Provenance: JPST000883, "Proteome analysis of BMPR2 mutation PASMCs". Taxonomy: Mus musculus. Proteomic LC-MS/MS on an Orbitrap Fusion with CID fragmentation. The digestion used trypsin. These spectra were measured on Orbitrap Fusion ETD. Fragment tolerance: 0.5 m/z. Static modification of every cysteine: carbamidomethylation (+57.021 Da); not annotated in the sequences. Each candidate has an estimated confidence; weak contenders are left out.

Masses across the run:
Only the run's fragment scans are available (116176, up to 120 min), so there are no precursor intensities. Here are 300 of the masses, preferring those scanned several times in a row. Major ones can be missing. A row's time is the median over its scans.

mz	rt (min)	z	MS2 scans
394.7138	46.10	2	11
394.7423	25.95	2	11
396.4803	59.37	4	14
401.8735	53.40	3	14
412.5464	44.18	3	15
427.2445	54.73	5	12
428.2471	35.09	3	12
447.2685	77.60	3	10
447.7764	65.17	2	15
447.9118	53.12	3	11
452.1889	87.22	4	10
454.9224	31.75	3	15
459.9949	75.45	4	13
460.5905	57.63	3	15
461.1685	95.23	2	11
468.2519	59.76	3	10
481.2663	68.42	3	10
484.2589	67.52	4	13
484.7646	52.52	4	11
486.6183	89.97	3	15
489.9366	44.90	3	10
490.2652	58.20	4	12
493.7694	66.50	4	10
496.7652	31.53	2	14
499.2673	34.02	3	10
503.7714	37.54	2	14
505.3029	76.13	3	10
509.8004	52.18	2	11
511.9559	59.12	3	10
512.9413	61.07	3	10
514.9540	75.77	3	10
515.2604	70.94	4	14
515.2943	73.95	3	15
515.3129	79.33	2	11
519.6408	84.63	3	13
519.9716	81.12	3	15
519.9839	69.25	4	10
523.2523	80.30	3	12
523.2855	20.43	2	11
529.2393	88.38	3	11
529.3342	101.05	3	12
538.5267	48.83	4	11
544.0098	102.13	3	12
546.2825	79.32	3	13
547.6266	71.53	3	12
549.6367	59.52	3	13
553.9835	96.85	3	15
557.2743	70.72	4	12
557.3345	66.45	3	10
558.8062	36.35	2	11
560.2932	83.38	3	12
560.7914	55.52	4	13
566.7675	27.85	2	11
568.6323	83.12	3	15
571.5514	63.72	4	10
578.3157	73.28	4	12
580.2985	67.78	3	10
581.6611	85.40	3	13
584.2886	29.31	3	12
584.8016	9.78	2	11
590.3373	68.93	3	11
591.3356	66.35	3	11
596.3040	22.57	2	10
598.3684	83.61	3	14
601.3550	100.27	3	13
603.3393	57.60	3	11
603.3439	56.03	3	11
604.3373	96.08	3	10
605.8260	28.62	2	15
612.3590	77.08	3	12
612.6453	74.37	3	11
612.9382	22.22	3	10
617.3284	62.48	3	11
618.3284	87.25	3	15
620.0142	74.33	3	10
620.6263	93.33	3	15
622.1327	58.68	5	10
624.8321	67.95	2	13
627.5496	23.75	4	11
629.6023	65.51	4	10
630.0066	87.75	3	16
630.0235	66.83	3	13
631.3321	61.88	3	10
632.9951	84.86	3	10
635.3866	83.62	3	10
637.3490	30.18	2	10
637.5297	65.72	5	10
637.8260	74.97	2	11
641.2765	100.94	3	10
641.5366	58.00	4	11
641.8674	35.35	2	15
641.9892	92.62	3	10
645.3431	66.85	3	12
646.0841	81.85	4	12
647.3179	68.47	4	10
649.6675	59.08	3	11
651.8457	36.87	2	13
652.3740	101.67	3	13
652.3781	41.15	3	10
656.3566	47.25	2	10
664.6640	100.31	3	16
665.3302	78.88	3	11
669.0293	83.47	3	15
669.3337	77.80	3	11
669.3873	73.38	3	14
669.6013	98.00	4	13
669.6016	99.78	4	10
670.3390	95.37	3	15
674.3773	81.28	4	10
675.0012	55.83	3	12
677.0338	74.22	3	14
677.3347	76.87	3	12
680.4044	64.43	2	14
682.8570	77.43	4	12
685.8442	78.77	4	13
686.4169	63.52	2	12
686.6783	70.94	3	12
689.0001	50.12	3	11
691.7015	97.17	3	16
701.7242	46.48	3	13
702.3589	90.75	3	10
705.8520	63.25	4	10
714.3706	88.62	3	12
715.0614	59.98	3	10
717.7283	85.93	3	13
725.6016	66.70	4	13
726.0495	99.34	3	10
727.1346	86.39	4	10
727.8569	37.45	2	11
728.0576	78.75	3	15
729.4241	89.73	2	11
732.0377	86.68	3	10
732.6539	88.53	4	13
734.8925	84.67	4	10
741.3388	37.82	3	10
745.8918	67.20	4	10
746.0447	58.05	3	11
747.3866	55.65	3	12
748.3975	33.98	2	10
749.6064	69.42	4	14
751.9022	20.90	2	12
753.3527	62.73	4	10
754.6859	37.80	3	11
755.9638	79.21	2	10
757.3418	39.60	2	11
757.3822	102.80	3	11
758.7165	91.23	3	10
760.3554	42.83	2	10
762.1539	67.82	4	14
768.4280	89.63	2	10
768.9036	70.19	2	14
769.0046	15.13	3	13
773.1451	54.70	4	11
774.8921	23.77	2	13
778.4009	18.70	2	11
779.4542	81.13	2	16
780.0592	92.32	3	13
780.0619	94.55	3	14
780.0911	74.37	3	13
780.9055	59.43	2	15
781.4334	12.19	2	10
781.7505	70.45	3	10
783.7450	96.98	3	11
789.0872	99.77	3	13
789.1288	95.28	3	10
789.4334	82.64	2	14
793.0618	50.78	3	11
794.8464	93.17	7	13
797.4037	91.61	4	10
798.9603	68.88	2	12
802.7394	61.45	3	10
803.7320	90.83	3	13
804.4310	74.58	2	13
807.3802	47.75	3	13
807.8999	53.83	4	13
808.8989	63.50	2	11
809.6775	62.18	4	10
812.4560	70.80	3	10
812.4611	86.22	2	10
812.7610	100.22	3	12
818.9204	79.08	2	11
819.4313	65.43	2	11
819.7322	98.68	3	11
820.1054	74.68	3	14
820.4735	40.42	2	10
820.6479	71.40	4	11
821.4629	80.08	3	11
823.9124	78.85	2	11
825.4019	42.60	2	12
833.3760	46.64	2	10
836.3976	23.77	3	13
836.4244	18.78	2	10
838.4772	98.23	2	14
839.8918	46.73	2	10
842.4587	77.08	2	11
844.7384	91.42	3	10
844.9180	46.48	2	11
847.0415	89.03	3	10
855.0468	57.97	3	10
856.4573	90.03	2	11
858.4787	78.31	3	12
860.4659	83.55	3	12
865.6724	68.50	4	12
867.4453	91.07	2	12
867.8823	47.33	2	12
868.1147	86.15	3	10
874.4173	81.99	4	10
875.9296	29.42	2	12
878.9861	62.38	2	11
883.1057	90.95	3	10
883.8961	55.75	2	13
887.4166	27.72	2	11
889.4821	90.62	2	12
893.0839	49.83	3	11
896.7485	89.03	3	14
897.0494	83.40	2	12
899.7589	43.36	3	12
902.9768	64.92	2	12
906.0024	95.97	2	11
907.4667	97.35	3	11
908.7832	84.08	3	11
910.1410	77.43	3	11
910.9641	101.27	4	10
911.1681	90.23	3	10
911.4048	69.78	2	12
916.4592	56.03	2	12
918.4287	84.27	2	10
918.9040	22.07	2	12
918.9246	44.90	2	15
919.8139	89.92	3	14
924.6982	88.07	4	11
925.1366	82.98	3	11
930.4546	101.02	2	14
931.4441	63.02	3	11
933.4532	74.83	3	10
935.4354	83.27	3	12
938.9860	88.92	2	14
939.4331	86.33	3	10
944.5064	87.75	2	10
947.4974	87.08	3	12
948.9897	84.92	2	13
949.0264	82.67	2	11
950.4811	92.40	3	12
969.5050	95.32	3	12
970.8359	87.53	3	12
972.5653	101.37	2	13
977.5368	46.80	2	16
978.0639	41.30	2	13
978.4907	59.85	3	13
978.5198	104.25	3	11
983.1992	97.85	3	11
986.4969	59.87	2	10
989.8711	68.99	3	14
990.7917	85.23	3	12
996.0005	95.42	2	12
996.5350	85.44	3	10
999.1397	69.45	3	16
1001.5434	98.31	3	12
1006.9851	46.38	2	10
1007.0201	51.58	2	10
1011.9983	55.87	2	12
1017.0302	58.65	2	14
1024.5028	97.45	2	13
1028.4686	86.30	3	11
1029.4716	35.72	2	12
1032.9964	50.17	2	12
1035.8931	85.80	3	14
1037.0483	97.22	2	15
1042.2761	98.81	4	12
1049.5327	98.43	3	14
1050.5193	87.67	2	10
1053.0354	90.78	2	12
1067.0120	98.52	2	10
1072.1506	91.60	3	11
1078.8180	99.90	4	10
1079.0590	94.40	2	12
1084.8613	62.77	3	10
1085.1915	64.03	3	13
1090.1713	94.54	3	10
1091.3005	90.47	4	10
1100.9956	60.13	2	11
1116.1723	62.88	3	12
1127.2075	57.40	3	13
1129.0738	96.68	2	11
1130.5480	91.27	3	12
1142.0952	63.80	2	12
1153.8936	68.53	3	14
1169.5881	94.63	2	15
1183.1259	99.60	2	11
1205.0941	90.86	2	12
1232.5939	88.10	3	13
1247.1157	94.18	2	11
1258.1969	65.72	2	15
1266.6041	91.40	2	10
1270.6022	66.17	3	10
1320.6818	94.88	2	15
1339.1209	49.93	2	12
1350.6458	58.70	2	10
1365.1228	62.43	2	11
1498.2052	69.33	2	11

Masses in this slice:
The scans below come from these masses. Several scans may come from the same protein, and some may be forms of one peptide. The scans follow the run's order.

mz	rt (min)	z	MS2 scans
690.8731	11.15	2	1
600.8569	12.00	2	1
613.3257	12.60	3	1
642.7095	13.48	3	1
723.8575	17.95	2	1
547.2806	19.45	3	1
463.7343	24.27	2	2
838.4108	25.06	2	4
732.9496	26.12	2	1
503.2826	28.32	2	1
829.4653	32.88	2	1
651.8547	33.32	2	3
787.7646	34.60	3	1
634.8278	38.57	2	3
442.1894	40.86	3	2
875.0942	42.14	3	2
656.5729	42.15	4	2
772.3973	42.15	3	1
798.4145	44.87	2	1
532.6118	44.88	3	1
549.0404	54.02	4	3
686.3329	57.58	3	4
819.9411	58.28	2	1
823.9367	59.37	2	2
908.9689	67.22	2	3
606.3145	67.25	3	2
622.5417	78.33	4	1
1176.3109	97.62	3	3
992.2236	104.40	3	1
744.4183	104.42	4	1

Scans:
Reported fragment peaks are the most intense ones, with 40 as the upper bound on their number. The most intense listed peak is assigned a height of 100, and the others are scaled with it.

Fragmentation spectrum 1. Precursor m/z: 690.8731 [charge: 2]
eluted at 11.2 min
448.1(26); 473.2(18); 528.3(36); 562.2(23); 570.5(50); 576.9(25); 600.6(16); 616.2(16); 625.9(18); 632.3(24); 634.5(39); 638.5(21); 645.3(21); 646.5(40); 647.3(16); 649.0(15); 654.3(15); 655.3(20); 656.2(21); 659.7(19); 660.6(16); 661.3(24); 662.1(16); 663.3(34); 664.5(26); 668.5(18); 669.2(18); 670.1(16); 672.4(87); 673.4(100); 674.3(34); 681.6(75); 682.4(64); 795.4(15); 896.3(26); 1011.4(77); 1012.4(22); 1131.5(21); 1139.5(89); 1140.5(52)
Annotation: 1139.5: y(9), 1011.4: y(8), 681.6: precursor-H2O++, 1140.5: y(9) isotope, 570.5: y(9)++, 634.5: y(10)++, 896.3: y(7), 632.3: y(5), 1012.4: y(8) isotope, 795.4: y(6)
Sequence: LKKDTYLENEK 99%

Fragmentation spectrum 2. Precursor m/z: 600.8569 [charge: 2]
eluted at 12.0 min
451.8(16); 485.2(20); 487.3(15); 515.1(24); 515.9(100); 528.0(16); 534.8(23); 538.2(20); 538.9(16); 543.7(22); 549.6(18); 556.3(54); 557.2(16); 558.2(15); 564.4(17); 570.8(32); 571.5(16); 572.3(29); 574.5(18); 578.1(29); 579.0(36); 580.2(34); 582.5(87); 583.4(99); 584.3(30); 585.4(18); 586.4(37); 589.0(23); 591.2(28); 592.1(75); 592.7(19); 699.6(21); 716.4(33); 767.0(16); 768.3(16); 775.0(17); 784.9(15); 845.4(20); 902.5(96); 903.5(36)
Annotation: 515.9: y(9)++, 902.5: y(8), 592.1: precursor-H2O++, 903.5: y(8) isotope, 716.4: y(6), 572.3: b(6) or y(10)++, 485.2: b(5), 845.4: y(7), 451.8: y(8)++
Sequence: GLKGESVNKLR 99%

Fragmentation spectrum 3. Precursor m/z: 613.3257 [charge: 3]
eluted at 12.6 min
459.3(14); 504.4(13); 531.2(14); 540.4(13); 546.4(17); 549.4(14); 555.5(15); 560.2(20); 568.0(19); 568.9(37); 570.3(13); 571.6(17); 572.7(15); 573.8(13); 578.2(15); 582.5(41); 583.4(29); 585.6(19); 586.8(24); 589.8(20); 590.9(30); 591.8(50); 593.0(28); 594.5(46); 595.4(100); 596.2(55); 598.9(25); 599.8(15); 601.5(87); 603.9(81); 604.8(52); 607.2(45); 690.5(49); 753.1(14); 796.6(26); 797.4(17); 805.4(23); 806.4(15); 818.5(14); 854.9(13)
Annotation: 690.5: y(14)++, 555.5: y(16)+++ or b(17)+++, 459.3: b(4)
Sequence: SSQRPPRGPPSSTLGASR 90%

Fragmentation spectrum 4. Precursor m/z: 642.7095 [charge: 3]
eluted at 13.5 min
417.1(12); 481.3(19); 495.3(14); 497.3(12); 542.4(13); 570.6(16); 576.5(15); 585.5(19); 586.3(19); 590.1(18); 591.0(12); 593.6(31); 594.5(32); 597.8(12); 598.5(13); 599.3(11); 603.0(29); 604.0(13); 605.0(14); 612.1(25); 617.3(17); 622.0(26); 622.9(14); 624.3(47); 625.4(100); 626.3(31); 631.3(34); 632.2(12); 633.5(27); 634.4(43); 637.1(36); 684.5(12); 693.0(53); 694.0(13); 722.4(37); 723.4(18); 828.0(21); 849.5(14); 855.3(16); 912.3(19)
Annotation: 625.4: y(5), 693.0: y(13)++, 722.4: y(6), 637.1: precursor-H2O+++, 626.3: y(5) isotope, 603.0: b(12)++, 828.0: b(16)++, 723.4: y(6) isotope, 542.4: b(5), 497.3: y(4)
Sequence: SIGQRPVPGVGRPKPQPR 90%

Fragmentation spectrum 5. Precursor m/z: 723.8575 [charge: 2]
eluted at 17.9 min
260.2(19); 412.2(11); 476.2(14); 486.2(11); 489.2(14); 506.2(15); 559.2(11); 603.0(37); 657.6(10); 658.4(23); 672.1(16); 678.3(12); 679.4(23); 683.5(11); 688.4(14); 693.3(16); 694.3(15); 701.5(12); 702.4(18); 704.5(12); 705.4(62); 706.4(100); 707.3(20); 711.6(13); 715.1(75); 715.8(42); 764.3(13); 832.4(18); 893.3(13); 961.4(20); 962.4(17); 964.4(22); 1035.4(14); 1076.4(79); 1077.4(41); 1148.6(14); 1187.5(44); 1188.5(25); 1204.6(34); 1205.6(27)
Annotation: 1076.4: y(9), 715.1: precursor-H2O++, 1187.5: b(10), 715.8: precursor-NH3++, 1077.4: y(9) isotope, 603.0: y(10)++, 1204.6: y(10), 1205.6: y(10) isotope, 1188.5: b(10) isotope, 961.4: y(8), 260.2: y(2), 832.4: y(7), 702.4: y(6)-NH3, 476.2: y(4), 486.2: b(4)
Sequence: NQKDEINETDLK 99%

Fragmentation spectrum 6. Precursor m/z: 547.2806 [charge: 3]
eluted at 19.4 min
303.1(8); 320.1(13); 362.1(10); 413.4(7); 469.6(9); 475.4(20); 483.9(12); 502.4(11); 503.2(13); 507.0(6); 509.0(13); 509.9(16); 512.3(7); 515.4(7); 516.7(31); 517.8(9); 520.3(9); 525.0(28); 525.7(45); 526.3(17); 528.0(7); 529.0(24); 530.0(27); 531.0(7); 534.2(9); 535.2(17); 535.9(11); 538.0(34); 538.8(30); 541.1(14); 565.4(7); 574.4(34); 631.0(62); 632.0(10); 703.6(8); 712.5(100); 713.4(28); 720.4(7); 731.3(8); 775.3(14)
Annotation: 712.5: y(12)++, 631.0: y(11)++, 574.4: y(10)++, 475.4: y(12)+++ or b(4)-H2O, 509.9: y(9)++, 775.3: y(7), 362.1: b(3)-H2O, 534.2: y(5), 303.1: y(2), 703.6: y(12)-H2O++, 565.4: y(10)-H2O++
Sequence: DTYLENEKLSSGKR 99%

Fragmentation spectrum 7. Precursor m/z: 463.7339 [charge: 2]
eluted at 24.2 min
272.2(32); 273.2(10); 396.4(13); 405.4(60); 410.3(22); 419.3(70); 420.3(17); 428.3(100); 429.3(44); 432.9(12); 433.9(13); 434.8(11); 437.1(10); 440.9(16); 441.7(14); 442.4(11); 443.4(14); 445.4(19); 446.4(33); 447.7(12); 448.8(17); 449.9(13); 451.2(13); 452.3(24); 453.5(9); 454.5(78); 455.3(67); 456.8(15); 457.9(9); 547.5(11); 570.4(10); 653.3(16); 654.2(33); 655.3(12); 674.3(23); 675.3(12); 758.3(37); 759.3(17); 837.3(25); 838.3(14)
Annotation: 428.3: y(7)++, 454.5: precursor-H2O++, 419.3: b(7)++ or y(7)-H2O++, 758.3: y(6), 837.3: b(7), 674.3: b(6), 759.3: y(6) isotope, 838.3: b(7) isotope, 675.3: b(6) isotope
Sequence: APTKEFYA 98%

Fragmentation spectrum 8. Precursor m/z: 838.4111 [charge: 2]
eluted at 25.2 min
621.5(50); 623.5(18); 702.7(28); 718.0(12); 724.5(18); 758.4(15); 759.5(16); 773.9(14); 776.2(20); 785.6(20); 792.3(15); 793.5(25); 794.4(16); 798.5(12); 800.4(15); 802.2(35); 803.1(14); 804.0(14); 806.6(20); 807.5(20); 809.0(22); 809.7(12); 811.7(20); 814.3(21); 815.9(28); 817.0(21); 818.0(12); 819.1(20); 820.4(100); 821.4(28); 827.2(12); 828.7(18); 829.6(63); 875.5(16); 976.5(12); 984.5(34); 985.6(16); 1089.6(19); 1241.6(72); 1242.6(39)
Annotation: 1241.6: y(10), 829.6: precursor-H2O++, 621.5: y(10)++, 1242.6: y(10) isotope, 984.5: y(8), 759.5: y(12)++, 985.6: y(8) isotope, 758.4: y(6)
Sequence: ASLYPCPETPQERK 90%

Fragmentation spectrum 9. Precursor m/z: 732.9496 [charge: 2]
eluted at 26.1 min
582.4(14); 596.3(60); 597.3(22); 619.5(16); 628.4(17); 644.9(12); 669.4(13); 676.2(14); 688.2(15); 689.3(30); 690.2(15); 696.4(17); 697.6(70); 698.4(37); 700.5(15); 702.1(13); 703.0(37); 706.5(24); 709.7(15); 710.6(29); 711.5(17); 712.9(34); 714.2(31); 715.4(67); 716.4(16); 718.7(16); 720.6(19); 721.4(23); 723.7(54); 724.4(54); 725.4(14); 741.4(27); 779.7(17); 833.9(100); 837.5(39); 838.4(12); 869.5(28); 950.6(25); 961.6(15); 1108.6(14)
Annotation: 596.3: y(5), 724.4: y(6), 723.7: precursor-H2O++, 837.5: y(7), 869.5: b(8), 741.4: b(7), 950.6: y(8), 597.3: y(5) isotope, 628.4: b(6), 619.5: y(11)++, 725.4: y(6) isotope, 1108.6: y(10), 838.4: y(7) isotope
Sequence: KVESALIKPINPR 99%

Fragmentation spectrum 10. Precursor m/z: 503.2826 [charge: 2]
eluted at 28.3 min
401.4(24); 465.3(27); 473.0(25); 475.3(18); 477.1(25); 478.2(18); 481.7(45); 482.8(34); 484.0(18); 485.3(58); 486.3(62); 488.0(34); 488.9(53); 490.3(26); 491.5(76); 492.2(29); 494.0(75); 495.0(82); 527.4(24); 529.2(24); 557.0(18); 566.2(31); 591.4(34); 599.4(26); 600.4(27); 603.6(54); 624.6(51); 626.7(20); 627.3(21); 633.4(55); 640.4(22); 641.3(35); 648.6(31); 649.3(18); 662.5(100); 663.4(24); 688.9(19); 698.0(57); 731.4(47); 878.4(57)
Annotation: 486.3: y(4), 731.4: b(7), 599.4: y(5), 401.4: y(7)++
Sequence: GFAMLPNKK 95%

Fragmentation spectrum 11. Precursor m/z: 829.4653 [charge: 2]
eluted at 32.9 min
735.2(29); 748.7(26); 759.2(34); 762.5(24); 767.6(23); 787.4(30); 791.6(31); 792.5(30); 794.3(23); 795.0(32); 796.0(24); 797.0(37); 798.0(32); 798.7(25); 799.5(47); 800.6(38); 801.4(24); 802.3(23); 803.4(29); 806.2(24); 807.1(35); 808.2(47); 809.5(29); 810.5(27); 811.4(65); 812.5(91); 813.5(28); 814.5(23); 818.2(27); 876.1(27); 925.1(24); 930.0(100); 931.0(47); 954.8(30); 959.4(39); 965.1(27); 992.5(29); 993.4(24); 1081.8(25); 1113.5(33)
Annotation: none
Sequence: GIGKGSSAADKVVAEIR 60%

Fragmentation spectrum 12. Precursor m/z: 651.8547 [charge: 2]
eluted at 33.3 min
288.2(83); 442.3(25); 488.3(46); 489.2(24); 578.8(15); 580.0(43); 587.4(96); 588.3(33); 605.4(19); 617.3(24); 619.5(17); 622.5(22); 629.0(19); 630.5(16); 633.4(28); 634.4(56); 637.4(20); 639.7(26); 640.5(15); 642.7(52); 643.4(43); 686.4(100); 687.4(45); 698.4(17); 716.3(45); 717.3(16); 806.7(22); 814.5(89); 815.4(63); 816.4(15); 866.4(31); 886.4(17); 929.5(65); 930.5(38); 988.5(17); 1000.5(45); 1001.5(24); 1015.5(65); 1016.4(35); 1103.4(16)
Annotation: 686.4: y(6), 587.4: y(5), 814.5: y(7), 288.2: y(2), 929.5: y(8), 1015.5: b(11), 642.7: precursor-H2O++, 488.3: y(4), 1000.5: y(9), 687.4: y(6) isotope, 716.3: b(8), 580.0: y(11)++, 930.5: y(8) isotope, 1016.4: b(11) isotope, 588.3: y(5) isotope, 489.2: b(6), 617.3: b(7), 1001.5: y(9) isotope, 698.4: b(8)-H2O, 886.4: b(10), 717.3: b(8) isotope
Sequence: GSSAADKVVAEIR 99%

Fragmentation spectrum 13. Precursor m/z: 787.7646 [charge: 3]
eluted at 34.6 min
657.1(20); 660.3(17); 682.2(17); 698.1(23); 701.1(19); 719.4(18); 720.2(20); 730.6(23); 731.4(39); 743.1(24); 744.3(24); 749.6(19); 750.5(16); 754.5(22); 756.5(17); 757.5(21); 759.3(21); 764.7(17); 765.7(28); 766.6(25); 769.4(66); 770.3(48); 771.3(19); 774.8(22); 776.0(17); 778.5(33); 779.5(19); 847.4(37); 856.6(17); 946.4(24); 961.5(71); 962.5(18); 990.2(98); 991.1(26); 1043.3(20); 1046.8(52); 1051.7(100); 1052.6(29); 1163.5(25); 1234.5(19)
Annotation: 1051.7: b(19)++, 990.2: y(17)++, 961.5: y(8) or y(16)++, 1046.8: y(18)++, 731.4: y(19)+++, 765.7: b(14)++, 701.1: b(13)++, 719.4: y(6), 856.6: y(14)++, 756.5: b(14)-H2O++
Sequence: GLVLGPIHKNQKDEINETDLK 90%

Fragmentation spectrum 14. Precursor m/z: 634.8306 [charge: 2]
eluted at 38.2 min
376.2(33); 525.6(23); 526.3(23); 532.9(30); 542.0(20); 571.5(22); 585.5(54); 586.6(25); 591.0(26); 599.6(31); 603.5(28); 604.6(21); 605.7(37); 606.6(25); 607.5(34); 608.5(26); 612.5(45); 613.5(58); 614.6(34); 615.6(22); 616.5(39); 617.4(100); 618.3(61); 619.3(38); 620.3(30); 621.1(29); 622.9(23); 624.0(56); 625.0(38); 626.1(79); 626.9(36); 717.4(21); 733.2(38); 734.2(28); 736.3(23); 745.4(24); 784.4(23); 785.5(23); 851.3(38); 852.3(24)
Annotation: 626.1: precursor-H2O++, 851.3: y(7), 599.6: y(10)++, 852.3: y(7) isotope, 736.3: y(6)
Sequence: AFAKDFLAEEK 90%

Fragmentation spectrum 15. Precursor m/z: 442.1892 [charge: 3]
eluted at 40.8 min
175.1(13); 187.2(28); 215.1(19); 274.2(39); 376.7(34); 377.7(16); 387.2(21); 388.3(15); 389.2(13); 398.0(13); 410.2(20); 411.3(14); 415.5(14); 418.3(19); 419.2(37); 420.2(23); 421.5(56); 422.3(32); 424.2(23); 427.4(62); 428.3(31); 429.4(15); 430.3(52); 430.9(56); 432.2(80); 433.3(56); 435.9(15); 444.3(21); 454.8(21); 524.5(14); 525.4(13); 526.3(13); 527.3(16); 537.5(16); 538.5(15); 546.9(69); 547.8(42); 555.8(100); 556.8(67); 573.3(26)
Annotation: 376.7: y(7)++, 573.3: b(4), 444.3: b(3), 418.3: y(4), 175.1: y(1)
Sequence: WQEEYNGGEGR 70%

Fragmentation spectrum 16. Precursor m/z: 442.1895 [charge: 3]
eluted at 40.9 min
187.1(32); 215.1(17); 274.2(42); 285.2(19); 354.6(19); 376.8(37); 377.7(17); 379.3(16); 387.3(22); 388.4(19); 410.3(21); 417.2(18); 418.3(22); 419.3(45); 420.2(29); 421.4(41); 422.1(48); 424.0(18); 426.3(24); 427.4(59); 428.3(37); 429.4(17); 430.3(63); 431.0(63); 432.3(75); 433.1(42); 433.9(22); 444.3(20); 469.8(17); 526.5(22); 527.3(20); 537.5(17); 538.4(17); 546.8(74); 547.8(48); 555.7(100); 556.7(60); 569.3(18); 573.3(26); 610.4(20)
Annotation: 376.8: y(7)++, 573.3: b(4), 418.3: y(4), 444.3: b(3), 215.1: y(2)-NH3
Sequence: WQEEYNGGEGR 85%

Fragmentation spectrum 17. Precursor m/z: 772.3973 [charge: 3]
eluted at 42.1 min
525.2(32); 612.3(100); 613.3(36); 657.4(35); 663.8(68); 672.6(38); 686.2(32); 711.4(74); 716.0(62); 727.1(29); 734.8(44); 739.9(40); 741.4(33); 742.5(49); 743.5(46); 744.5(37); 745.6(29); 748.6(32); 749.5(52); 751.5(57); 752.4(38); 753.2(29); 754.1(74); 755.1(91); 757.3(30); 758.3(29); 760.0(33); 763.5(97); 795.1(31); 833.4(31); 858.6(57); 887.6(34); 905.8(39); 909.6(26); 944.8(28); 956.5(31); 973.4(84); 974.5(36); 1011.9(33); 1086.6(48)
Annotation: 716.0: y(13)++, 1086.6: b(11) or y(20)++, 672.6: y(12)++, 956.5: y(8)
Sequence: SGSLCPSVPSNSVSQLQKANVR 60%

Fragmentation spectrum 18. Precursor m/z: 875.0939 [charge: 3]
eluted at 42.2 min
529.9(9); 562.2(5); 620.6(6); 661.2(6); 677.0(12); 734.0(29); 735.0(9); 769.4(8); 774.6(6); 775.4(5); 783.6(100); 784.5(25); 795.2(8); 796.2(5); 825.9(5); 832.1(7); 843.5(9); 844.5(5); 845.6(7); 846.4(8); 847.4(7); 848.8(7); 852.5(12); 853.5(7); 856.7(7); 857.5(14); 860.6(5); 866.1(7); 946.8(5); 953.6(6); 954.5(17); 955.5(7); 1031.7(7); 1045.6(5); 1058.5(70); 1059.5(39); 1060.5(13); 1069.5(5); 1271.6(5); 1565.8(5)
Annotation: 783.6: b(14)++, 1058.5: y(10), 1059.5: y(10) isotope, 734.0: b(13)++, 677.0: b(12)++, 529.9: y(10)++, 846.4: y(8), 832.1: b(15)++, 1031.7: b(19)++, 953.6: b(17)++, 661.2: y(6), 1565.8: b(14), 1271.6: y(12), 562.2: y(5)
Sequence: ARPPSEHSTEFLNVPDQGVAGMQR 90%

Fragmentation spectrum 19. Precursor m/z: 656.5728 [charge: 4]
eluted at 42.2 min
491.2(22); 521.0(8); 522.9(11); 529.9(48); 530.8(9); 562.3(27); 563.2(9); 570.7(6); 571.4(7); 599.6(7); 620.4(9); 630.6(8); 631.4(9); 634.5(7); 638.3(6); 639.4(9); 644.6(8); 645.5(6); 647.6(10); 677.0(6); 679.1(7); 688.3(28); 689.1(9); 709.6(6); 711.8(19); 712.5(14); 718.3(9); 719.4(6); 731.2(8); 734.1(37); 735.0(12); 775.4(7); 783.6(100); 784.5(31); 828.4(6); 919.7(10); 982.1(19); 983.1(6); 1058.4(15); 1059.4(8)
Same neutral mass as scan 18, in a different charge state and at about the same time. Recurring here: scan 18's b(12)++, b(13)++, b(14)++, y(5), y(10) and y(10)++.
Annotation: 783.6: b(14)++, 529.9: y(10)++, 734.1: b(13)++, 688.3: b(19)+++, 562.3: y(5), 491.2: y(4), 982.1: b(18)++, 711.8: b(20)+++, 1058.4: y(10), 522.9: b(14)+++, 718.3: y(7), 563.2: y(5) isotope, 620.4: b(11)++ or b(6)-H2O, 1059.4: y(10) isotope, 775.4: b(7), 638.3: b(6), 828.4: y(8)-H2O, 677.0: b(12)++
Sequence: ARPPSEHSTEFLNVPDQGVAGMQR 99%

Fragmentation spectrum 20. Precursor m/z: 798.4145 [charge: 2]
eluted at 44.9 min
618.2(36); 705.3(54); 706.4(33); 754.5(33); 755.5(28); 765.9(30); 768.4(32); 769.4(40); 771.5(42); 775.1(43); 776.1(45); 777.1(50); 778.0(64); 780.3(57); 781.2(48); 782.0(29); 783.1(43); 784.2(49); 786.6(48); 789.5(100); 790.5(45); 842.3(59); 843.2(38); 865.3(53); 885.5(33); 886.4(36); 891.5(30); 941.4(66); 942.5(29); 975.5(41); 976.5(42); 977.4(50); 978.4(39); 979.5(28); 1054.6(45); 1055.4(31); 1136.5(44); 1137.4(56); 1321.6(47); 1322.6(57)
Annotation: 789.5: precursor-H2O++, 941.4: y(8), 842.3: y(7), 705.3: y(6), 1321.6: b(12), 1054.6: y(9), 843.2: y(7) isotope, 618.2: y(5), 754.5: b(7), 891.5: b(8), 942.5: y(8) isotope
Sequence: SNVLQIVHSPMDQK 90%

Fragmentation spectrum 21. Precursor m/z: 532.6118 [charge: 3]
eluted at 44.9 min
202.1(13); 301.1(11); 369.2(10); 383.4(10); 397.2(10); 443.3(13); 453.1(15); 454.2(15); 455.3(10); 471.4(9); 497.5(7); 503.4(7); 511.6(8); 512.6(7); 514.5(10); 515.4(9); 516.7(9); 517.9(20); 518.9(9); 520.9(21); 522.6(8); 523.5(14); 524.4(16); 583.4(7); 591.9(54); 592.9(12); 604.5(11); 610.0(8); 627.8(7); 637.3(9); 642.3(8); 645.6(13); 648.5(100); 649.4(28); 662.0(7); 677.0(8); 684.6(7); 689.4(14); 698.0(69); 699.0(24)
Annotation: 648.5: y(11)++, 698.0: y(12)++, 591.9: y(10)++, 202.1: b(2), 301.1: b(3), 397.2: b(4)-NH3, 471.4: y(8)++, 637.3: b(6)-H2O
Sequence: SNVLQIVHSPMDQK 90%

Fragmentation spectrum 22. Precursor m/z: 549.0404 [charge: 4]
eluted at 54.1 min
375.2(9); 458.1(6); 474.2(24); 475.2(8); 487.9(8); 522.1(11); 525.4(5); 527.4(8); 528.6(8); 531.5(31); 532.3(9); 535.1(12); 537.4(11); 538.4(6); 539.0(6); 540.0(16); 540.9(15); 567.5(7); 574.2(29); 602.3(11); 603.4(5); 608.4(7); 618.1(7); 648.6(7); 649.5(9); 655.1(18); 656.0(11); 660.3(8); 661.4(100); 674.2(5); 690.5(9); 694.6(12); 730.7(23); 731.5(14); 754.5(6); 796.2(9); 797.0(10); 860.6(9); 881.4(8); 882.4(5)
Annotation: 474.2: y(4), 796.2: b(15)++, 860.6: b(16)++, 375.2: y(3), 690.5: y(6), 475.2: y(4) isotope, 458.1: b(5)
Sequence: ITADGNLKVCLFGNSEVSLR 90%

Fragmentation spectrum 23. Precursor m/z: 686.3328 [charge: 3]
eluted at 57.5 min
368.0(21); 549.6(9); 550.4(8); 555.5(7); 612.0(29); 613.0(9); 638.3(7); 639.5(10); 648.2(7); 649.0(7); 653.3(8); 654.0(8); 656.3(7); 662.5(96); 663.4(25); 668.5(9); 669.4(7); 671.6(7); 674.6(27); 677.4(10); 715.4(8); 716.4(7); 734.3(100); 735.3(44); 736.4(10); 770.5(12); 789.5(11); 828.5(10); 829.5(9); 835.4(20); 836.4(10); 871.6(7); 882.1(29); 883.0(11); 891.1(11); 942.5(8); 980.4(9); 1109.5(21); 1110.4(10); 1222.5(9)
Annotation: 734.3: y(13)++, 662.5: b(11)++, 789.5: b(14)-H2O++, 980.4: b(8) or y(9), 654.0: b(11)-H2O++, 715.4: y(7)-H2O
Sequence: TFDNLKTCPSCGITFAPK 55%

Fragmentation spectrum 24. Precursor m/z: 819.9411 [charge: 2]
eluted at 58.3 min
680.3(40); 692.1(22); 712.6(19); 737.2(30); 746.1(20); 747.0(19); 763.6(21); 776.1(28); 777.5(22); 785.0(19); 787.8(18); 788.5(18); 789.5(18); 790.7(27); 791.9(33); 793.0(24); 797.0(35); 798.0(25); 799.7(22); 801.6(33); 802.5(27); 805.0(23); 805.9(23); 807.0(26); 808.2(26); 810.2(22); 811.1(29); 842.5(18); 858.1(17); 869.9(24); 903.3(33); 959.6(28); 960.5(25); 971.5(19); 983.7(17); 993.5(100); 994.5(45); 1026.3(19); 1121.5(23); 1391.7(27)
Annotation: 993.5: y(9), 994.5: y(9) isotope, 680.3: y(6), 811.1: precursor-H2O++, 959.6: b(9), 1391.7: b(13), 1121.5: y(10), 763.6: y(14)++
Sequence: LGSLFKPTDGFLDTK 90%

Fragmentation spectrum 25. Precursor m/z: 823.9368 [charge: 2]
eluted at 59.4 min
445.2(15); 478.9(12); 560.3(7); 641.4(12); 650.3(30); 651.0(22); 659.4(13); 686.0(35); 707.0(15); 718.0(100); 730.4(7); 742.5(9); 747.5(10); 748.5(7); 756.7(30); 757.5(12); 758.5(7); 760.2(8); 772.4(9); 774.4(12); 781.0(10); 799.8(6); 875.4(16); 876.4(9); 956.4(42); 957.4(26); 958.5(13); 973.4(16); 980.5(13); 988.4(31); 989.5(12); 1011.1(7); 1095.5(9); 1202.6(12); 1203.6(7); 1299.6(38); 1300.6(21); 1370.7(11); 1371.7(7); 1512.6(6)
Annotation: 1299.6: y(12), 686.0: y(13)++, 988.4: y(9), 650.3: y(12)++, 1300.6: y(12) isotope, 875.4: y(8), 445.2: y(4) or b(4), 659.4: b(6) or y(6), 989.5: y(9) isotope, 641.4: b(6)-H2O or y(12)-H2O++, 774.4: y(7), 1202.6: y(11) or b(11), 1370.7: y(13), 772.4: b(7), 742.5: y(14)++, 876.4: y(8) isotope, 1371.7: y(13) isotope, 560.3: y(5)
Sequence: YLAPTILTDVDPNSK 99%

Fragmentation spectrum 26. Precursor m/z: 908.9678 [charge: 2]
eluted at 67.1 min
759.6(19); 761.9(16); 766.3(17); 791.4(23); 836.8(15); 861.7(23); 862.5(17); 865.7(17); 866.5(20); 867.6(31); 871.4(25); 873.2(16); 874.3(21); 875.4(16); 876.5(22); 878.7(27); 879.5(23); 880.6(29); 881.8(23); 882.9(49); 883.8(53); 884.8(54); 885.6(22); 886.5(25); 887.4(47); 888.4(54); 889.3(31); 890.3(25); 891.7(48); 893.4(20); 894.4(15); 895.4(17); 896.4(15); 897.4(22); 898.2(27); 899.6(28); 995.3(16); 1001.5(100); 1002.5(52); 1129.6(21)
Annotation: 1001.5: y(9), 1002.5: y(9) isotope, 791.4: y(7), 1129.6: y(10), 895.4: b(8)-H2O
Sequence: LWGEAMKPLPMMSGLR 90%

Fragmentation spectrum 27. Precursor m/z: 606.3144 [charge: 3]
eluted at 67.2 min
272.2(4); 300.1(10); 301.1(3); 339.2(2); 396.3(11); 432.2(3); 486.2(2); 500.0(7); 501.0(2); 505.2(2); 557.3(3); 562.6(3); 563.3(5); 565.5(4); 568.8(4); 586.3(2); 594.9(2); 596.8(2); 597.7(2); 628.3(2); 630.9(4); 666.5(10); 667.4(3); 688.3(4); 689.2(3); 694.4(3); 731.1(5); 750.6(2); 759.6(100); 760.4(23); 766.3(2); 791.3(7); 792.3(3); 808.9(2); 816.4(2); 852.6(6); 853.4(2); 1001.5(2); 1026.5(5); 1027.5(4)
Annotation: 759.6: y(14)++, 396.3: y(7)++, 300.1: b(2), 666.5: y(12)++, 791.3: y(7), 852.6: y(15)++, 731.1: y(13)++, 1026.5: b(9), 563.3: y(5), 565.5: y(10)++, 630.9: y(11)++, 272.2: a(2), 688.3: b(6), 432.2: y(4), 792.3: y(7) isotope, 694.4: y(6), 557.3: b(5), 816.4: b(7), 1001.5: y(9), 486.2: b(4)
Sequence: LWGEAMKPLPMMSGLR 99%

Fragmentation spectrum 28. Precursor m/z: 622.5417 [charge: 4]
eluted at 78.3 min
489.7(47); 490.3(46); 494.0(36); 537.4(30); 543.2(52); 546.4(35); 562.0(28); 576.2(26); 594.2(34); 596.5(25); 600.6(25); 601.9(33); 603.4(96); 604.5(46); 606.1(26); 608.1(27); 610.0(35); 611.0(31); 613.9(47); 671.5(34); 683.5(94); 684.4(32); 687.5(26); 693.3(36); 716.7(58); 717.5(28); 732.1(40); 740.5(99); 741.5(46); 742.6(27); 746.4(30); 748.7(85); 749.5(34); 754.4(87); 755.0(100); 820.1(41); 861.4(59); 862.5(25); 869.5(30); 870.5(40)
Annotation: 740.5: y(12)++, 603.4: y(10)++, 683.5: y(11)++, 861.4: b(8), 746.4: b(7), 562.0: b(10)++, 606.1: y(5), 862.5: b(8) isotope
Sequence: LLLAGYDDFNCNIWDAMKGDR 99%

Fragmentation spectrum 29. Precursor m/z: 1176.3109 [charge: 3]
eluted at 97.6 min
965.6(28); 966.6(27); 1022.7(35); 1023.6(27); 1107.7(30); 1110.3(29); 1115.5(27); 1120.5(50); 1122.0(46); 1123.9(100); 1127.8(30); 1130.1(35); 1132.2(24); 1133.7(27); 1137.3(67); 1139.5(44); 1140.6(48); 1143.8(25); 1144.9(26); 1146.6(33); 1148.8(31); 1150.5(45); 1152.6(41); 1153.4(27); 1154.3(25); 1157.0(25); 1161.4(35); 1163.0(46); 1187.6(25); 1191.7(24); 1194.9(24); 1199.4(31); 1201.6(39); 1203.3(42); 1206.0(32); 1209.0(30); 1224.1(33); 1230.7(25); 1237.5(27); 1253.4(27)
Annotation: 1163.0: y(21)++, 1022.7: y(10), 965.6: y(9), 1253.4: b(22)++, 1023.6: y(10) isotope
Sequence: YLAPTILTDVDPNSKVMQEEIFGPILPIVSVK 60%

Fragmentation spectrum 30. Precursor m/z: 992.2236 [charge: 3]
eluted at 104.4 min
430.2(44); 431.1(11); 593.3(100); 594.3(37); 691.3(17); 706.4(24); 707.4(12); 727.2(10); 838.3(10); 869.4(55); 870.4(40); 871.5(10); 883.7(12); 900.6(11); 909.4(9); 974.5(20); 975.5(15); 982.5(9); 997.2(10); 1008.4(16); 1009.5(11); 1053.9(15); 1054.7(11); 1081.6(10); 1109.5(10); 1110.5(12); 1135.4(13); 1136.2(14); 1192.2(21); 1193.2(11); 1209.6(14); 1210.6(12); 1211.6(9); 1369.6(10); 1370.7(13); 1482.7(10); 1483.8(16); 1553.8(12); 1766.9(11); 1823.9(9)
Annotation: 593.3: y(5), 869.4: y(7), 430.2: y(4), 594.3: y(5) isotope, 706.4: y(6), 691.3: b(6), 1008.4: b(9), 1053.9: b(20)++, 1209.6: y(11), 1135.4: b(21)++, 1210.6: y(11) isotope, 1553.8: b(14), 707.4: y(6) isotope, 883.7: b(16)++, 431.1: y(4) isotope, 1009.5: b(9) isotope, 1109.5: b(10), 1482.7: b(13), 997.2: b(19)++, 838.3: b(7), 1081.6: y(9), 1369.6: b(12), 982.5: y(8), 909.4: b(8)
Sequence: MLDFAIFAVTFLLALVGAVLYLYPASR 99%

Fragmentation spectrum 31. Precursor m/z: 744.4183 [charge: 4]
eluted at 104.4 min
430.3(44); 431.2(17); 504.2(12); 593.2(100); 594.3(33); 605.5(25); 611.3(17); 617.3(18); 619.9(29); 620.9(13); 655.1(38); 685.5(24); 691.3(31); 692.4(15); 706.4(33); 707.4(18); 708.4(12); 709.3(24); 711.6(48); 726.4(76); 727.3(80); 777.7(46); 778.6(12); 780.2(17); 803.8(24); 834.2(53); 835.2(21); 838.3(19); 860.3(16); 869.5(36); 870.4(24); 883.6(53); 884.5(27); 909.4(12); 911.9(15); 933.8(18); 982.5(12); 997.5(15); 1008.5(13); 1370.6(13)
Same neutral mass as scan 30, in a different charge state and at about the same time. Shared peaks include scan 30's b(9), b(16)++, b(19)++, y(4), y(5), y(6), y(7) and y(8).
Annotation: 593.2: y(5), 834.2: b(15)++, 883.6: b(16)++, 711.6: y(13)++, 777.7: b(14)++, 430.3: y(4), 655.1: y(12)++, 869.5: y(7), 706.4: y(6), 594.3: y(5) isotope, 691.3: b(6), 605.5: y(11)++, 803.8: y(15)++, 870.4: y(7) isotope, 685.5: b(12)++, 838.3: b(7), 933.8: y(17)++, 707.4: y(6) isotope, 431.2: y(4) isotope, 860.3: y(16)++, 692.4: b(6) isotope, 911.9: b(17)++, 997.5: b(19)++, 1008.5: b(9), 982.5: y(8), 909.4: b(8)
Sequence: MLDFAIFAVTFLLALVGAVLYLYPASR 99%

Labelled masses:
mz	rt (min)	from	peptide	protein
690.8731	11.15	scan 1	LKKDTYLENEK	Rpn1
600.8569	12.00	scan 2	GLKGESVNKLR	Aldh3a2
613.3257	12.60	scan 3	SSQRPPRGPPSSTLGASR	Myo1f
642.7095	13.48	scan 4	SIGQRPVPGVGRPKPQPR	Myo1f
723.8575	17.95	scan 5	NQKDEINETDLK	Slc3a2
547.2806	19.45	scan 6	DTYLENEKLSSGKR	Rpn1
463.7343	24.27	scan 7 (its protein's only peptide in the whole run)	APTKEFYA	Sdc2 (rests on one peptide)
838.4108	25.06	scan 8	ASLYPCPETPQERK	Atp6v0a1
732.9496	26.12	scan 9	KVESALIKPINPR	Pros1
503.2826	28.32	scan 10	GFAMLPNKK	Pros1
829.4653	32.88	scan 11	GIGKGSSAADKVVAEIR (uncertain)	Hsd17b4, if the peptide is right
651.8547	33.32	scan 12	GSSAADKVVAEIR	Hsd17b4
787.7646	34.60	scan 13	GLVLGPIHKNQKDEINETDLK	Slc3a2
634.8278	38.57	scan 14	AFAKDFLAEEK	Rdh11
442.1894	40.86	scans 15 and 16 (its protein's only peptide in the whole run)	WQEEYNGGEGR	Ptprm (rests on one peptide)
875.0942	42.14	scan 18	ARPPSEHSTEFLNVPDQGVAGMQR	Myo1f
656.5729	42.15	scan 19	ARPPSEHSTEFLNVPDQGVAGMQR	Myo1f
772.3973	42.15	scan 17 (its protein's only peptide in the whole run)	SGSLCPSVPSNSVSQLQKANVR (uncertain)	Vill, if the peptide is right (rests on one peptide)
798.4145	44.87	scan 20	SNVLQIVHSPMDQK	Cd84
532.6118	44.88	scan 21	SNVLQIVHSPMDQK	Cd84
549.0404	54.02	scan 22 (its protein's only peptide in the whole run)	ITADGNLKVCLFGNSEVSLR	Mocs1 (rests on one peptide)
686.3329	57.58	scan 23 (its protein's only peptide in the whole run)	TFDNLKTCPSCGITFAPK (uncertain)	Adcy9, if the peptide is right (rests on one peptide)
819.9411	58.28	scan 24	LGSLFKPTDGFLDTK	Pros1
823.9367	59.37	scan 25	YLAPTILTDVDPNSK	Aldh3a2
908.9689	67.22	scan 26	LWGEAMKPLPMMSGLR	Kcne4
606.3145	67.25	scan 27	LWGEAMKPLPMMSGLR	Kcne4
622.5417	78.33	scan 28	LLLAGYDDFNCNIWDAMKGDR	Gnb2
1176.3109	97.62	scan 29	YLAPTILTDVDPNSKVMQEEIFGPILPIVSVK (uncertain)	Aldh3a2, if the peptide is right
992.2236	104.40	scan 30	MLDFAIFAVTFLLALVGAVLYLYPASR	Cyp20a1
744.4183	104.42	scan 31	MLDFAIFAVTFLLALVGAVLYLYPASR	Cyp20a1

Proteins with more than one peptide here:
- Scans 1 and 6: 2 peptides of Dolichyl-diphosphooligosaccharide--protein glycosyltransferase subunit 1 (Rpn1, Q91YQ5). These scans cover residues 578-594 of its 608 residues.
- Scans 2 and 25: 2 peptides of Aldehyde dehydrogenase family 3 member A2 (Aldh3a2, P47740). These scans cover residues 312-326 and 429-439 of its 484 residues. Scan 29 may belong here too.
- Scans 3, 4, 18 and 19: 3 peptides of Myosin IF (Myo1f, Q8CG29). These scans cover residues 976-993, 997-1020 and 1023-1040 of its 1098 residues.
- Scans 5 and 13: 2 peptides of Amino acid transporter heavy chain SLC3A2 (Slc3a2, P10852). These scans cover residues 151-171 of its 526 residues.
- Scans 9, 10 and 24: 3 peptides of Vitamin K-dependent protein S (Pros1, Q08761). These scans cover residues 189-197, 410-424 and 433-445 of its 675 residues.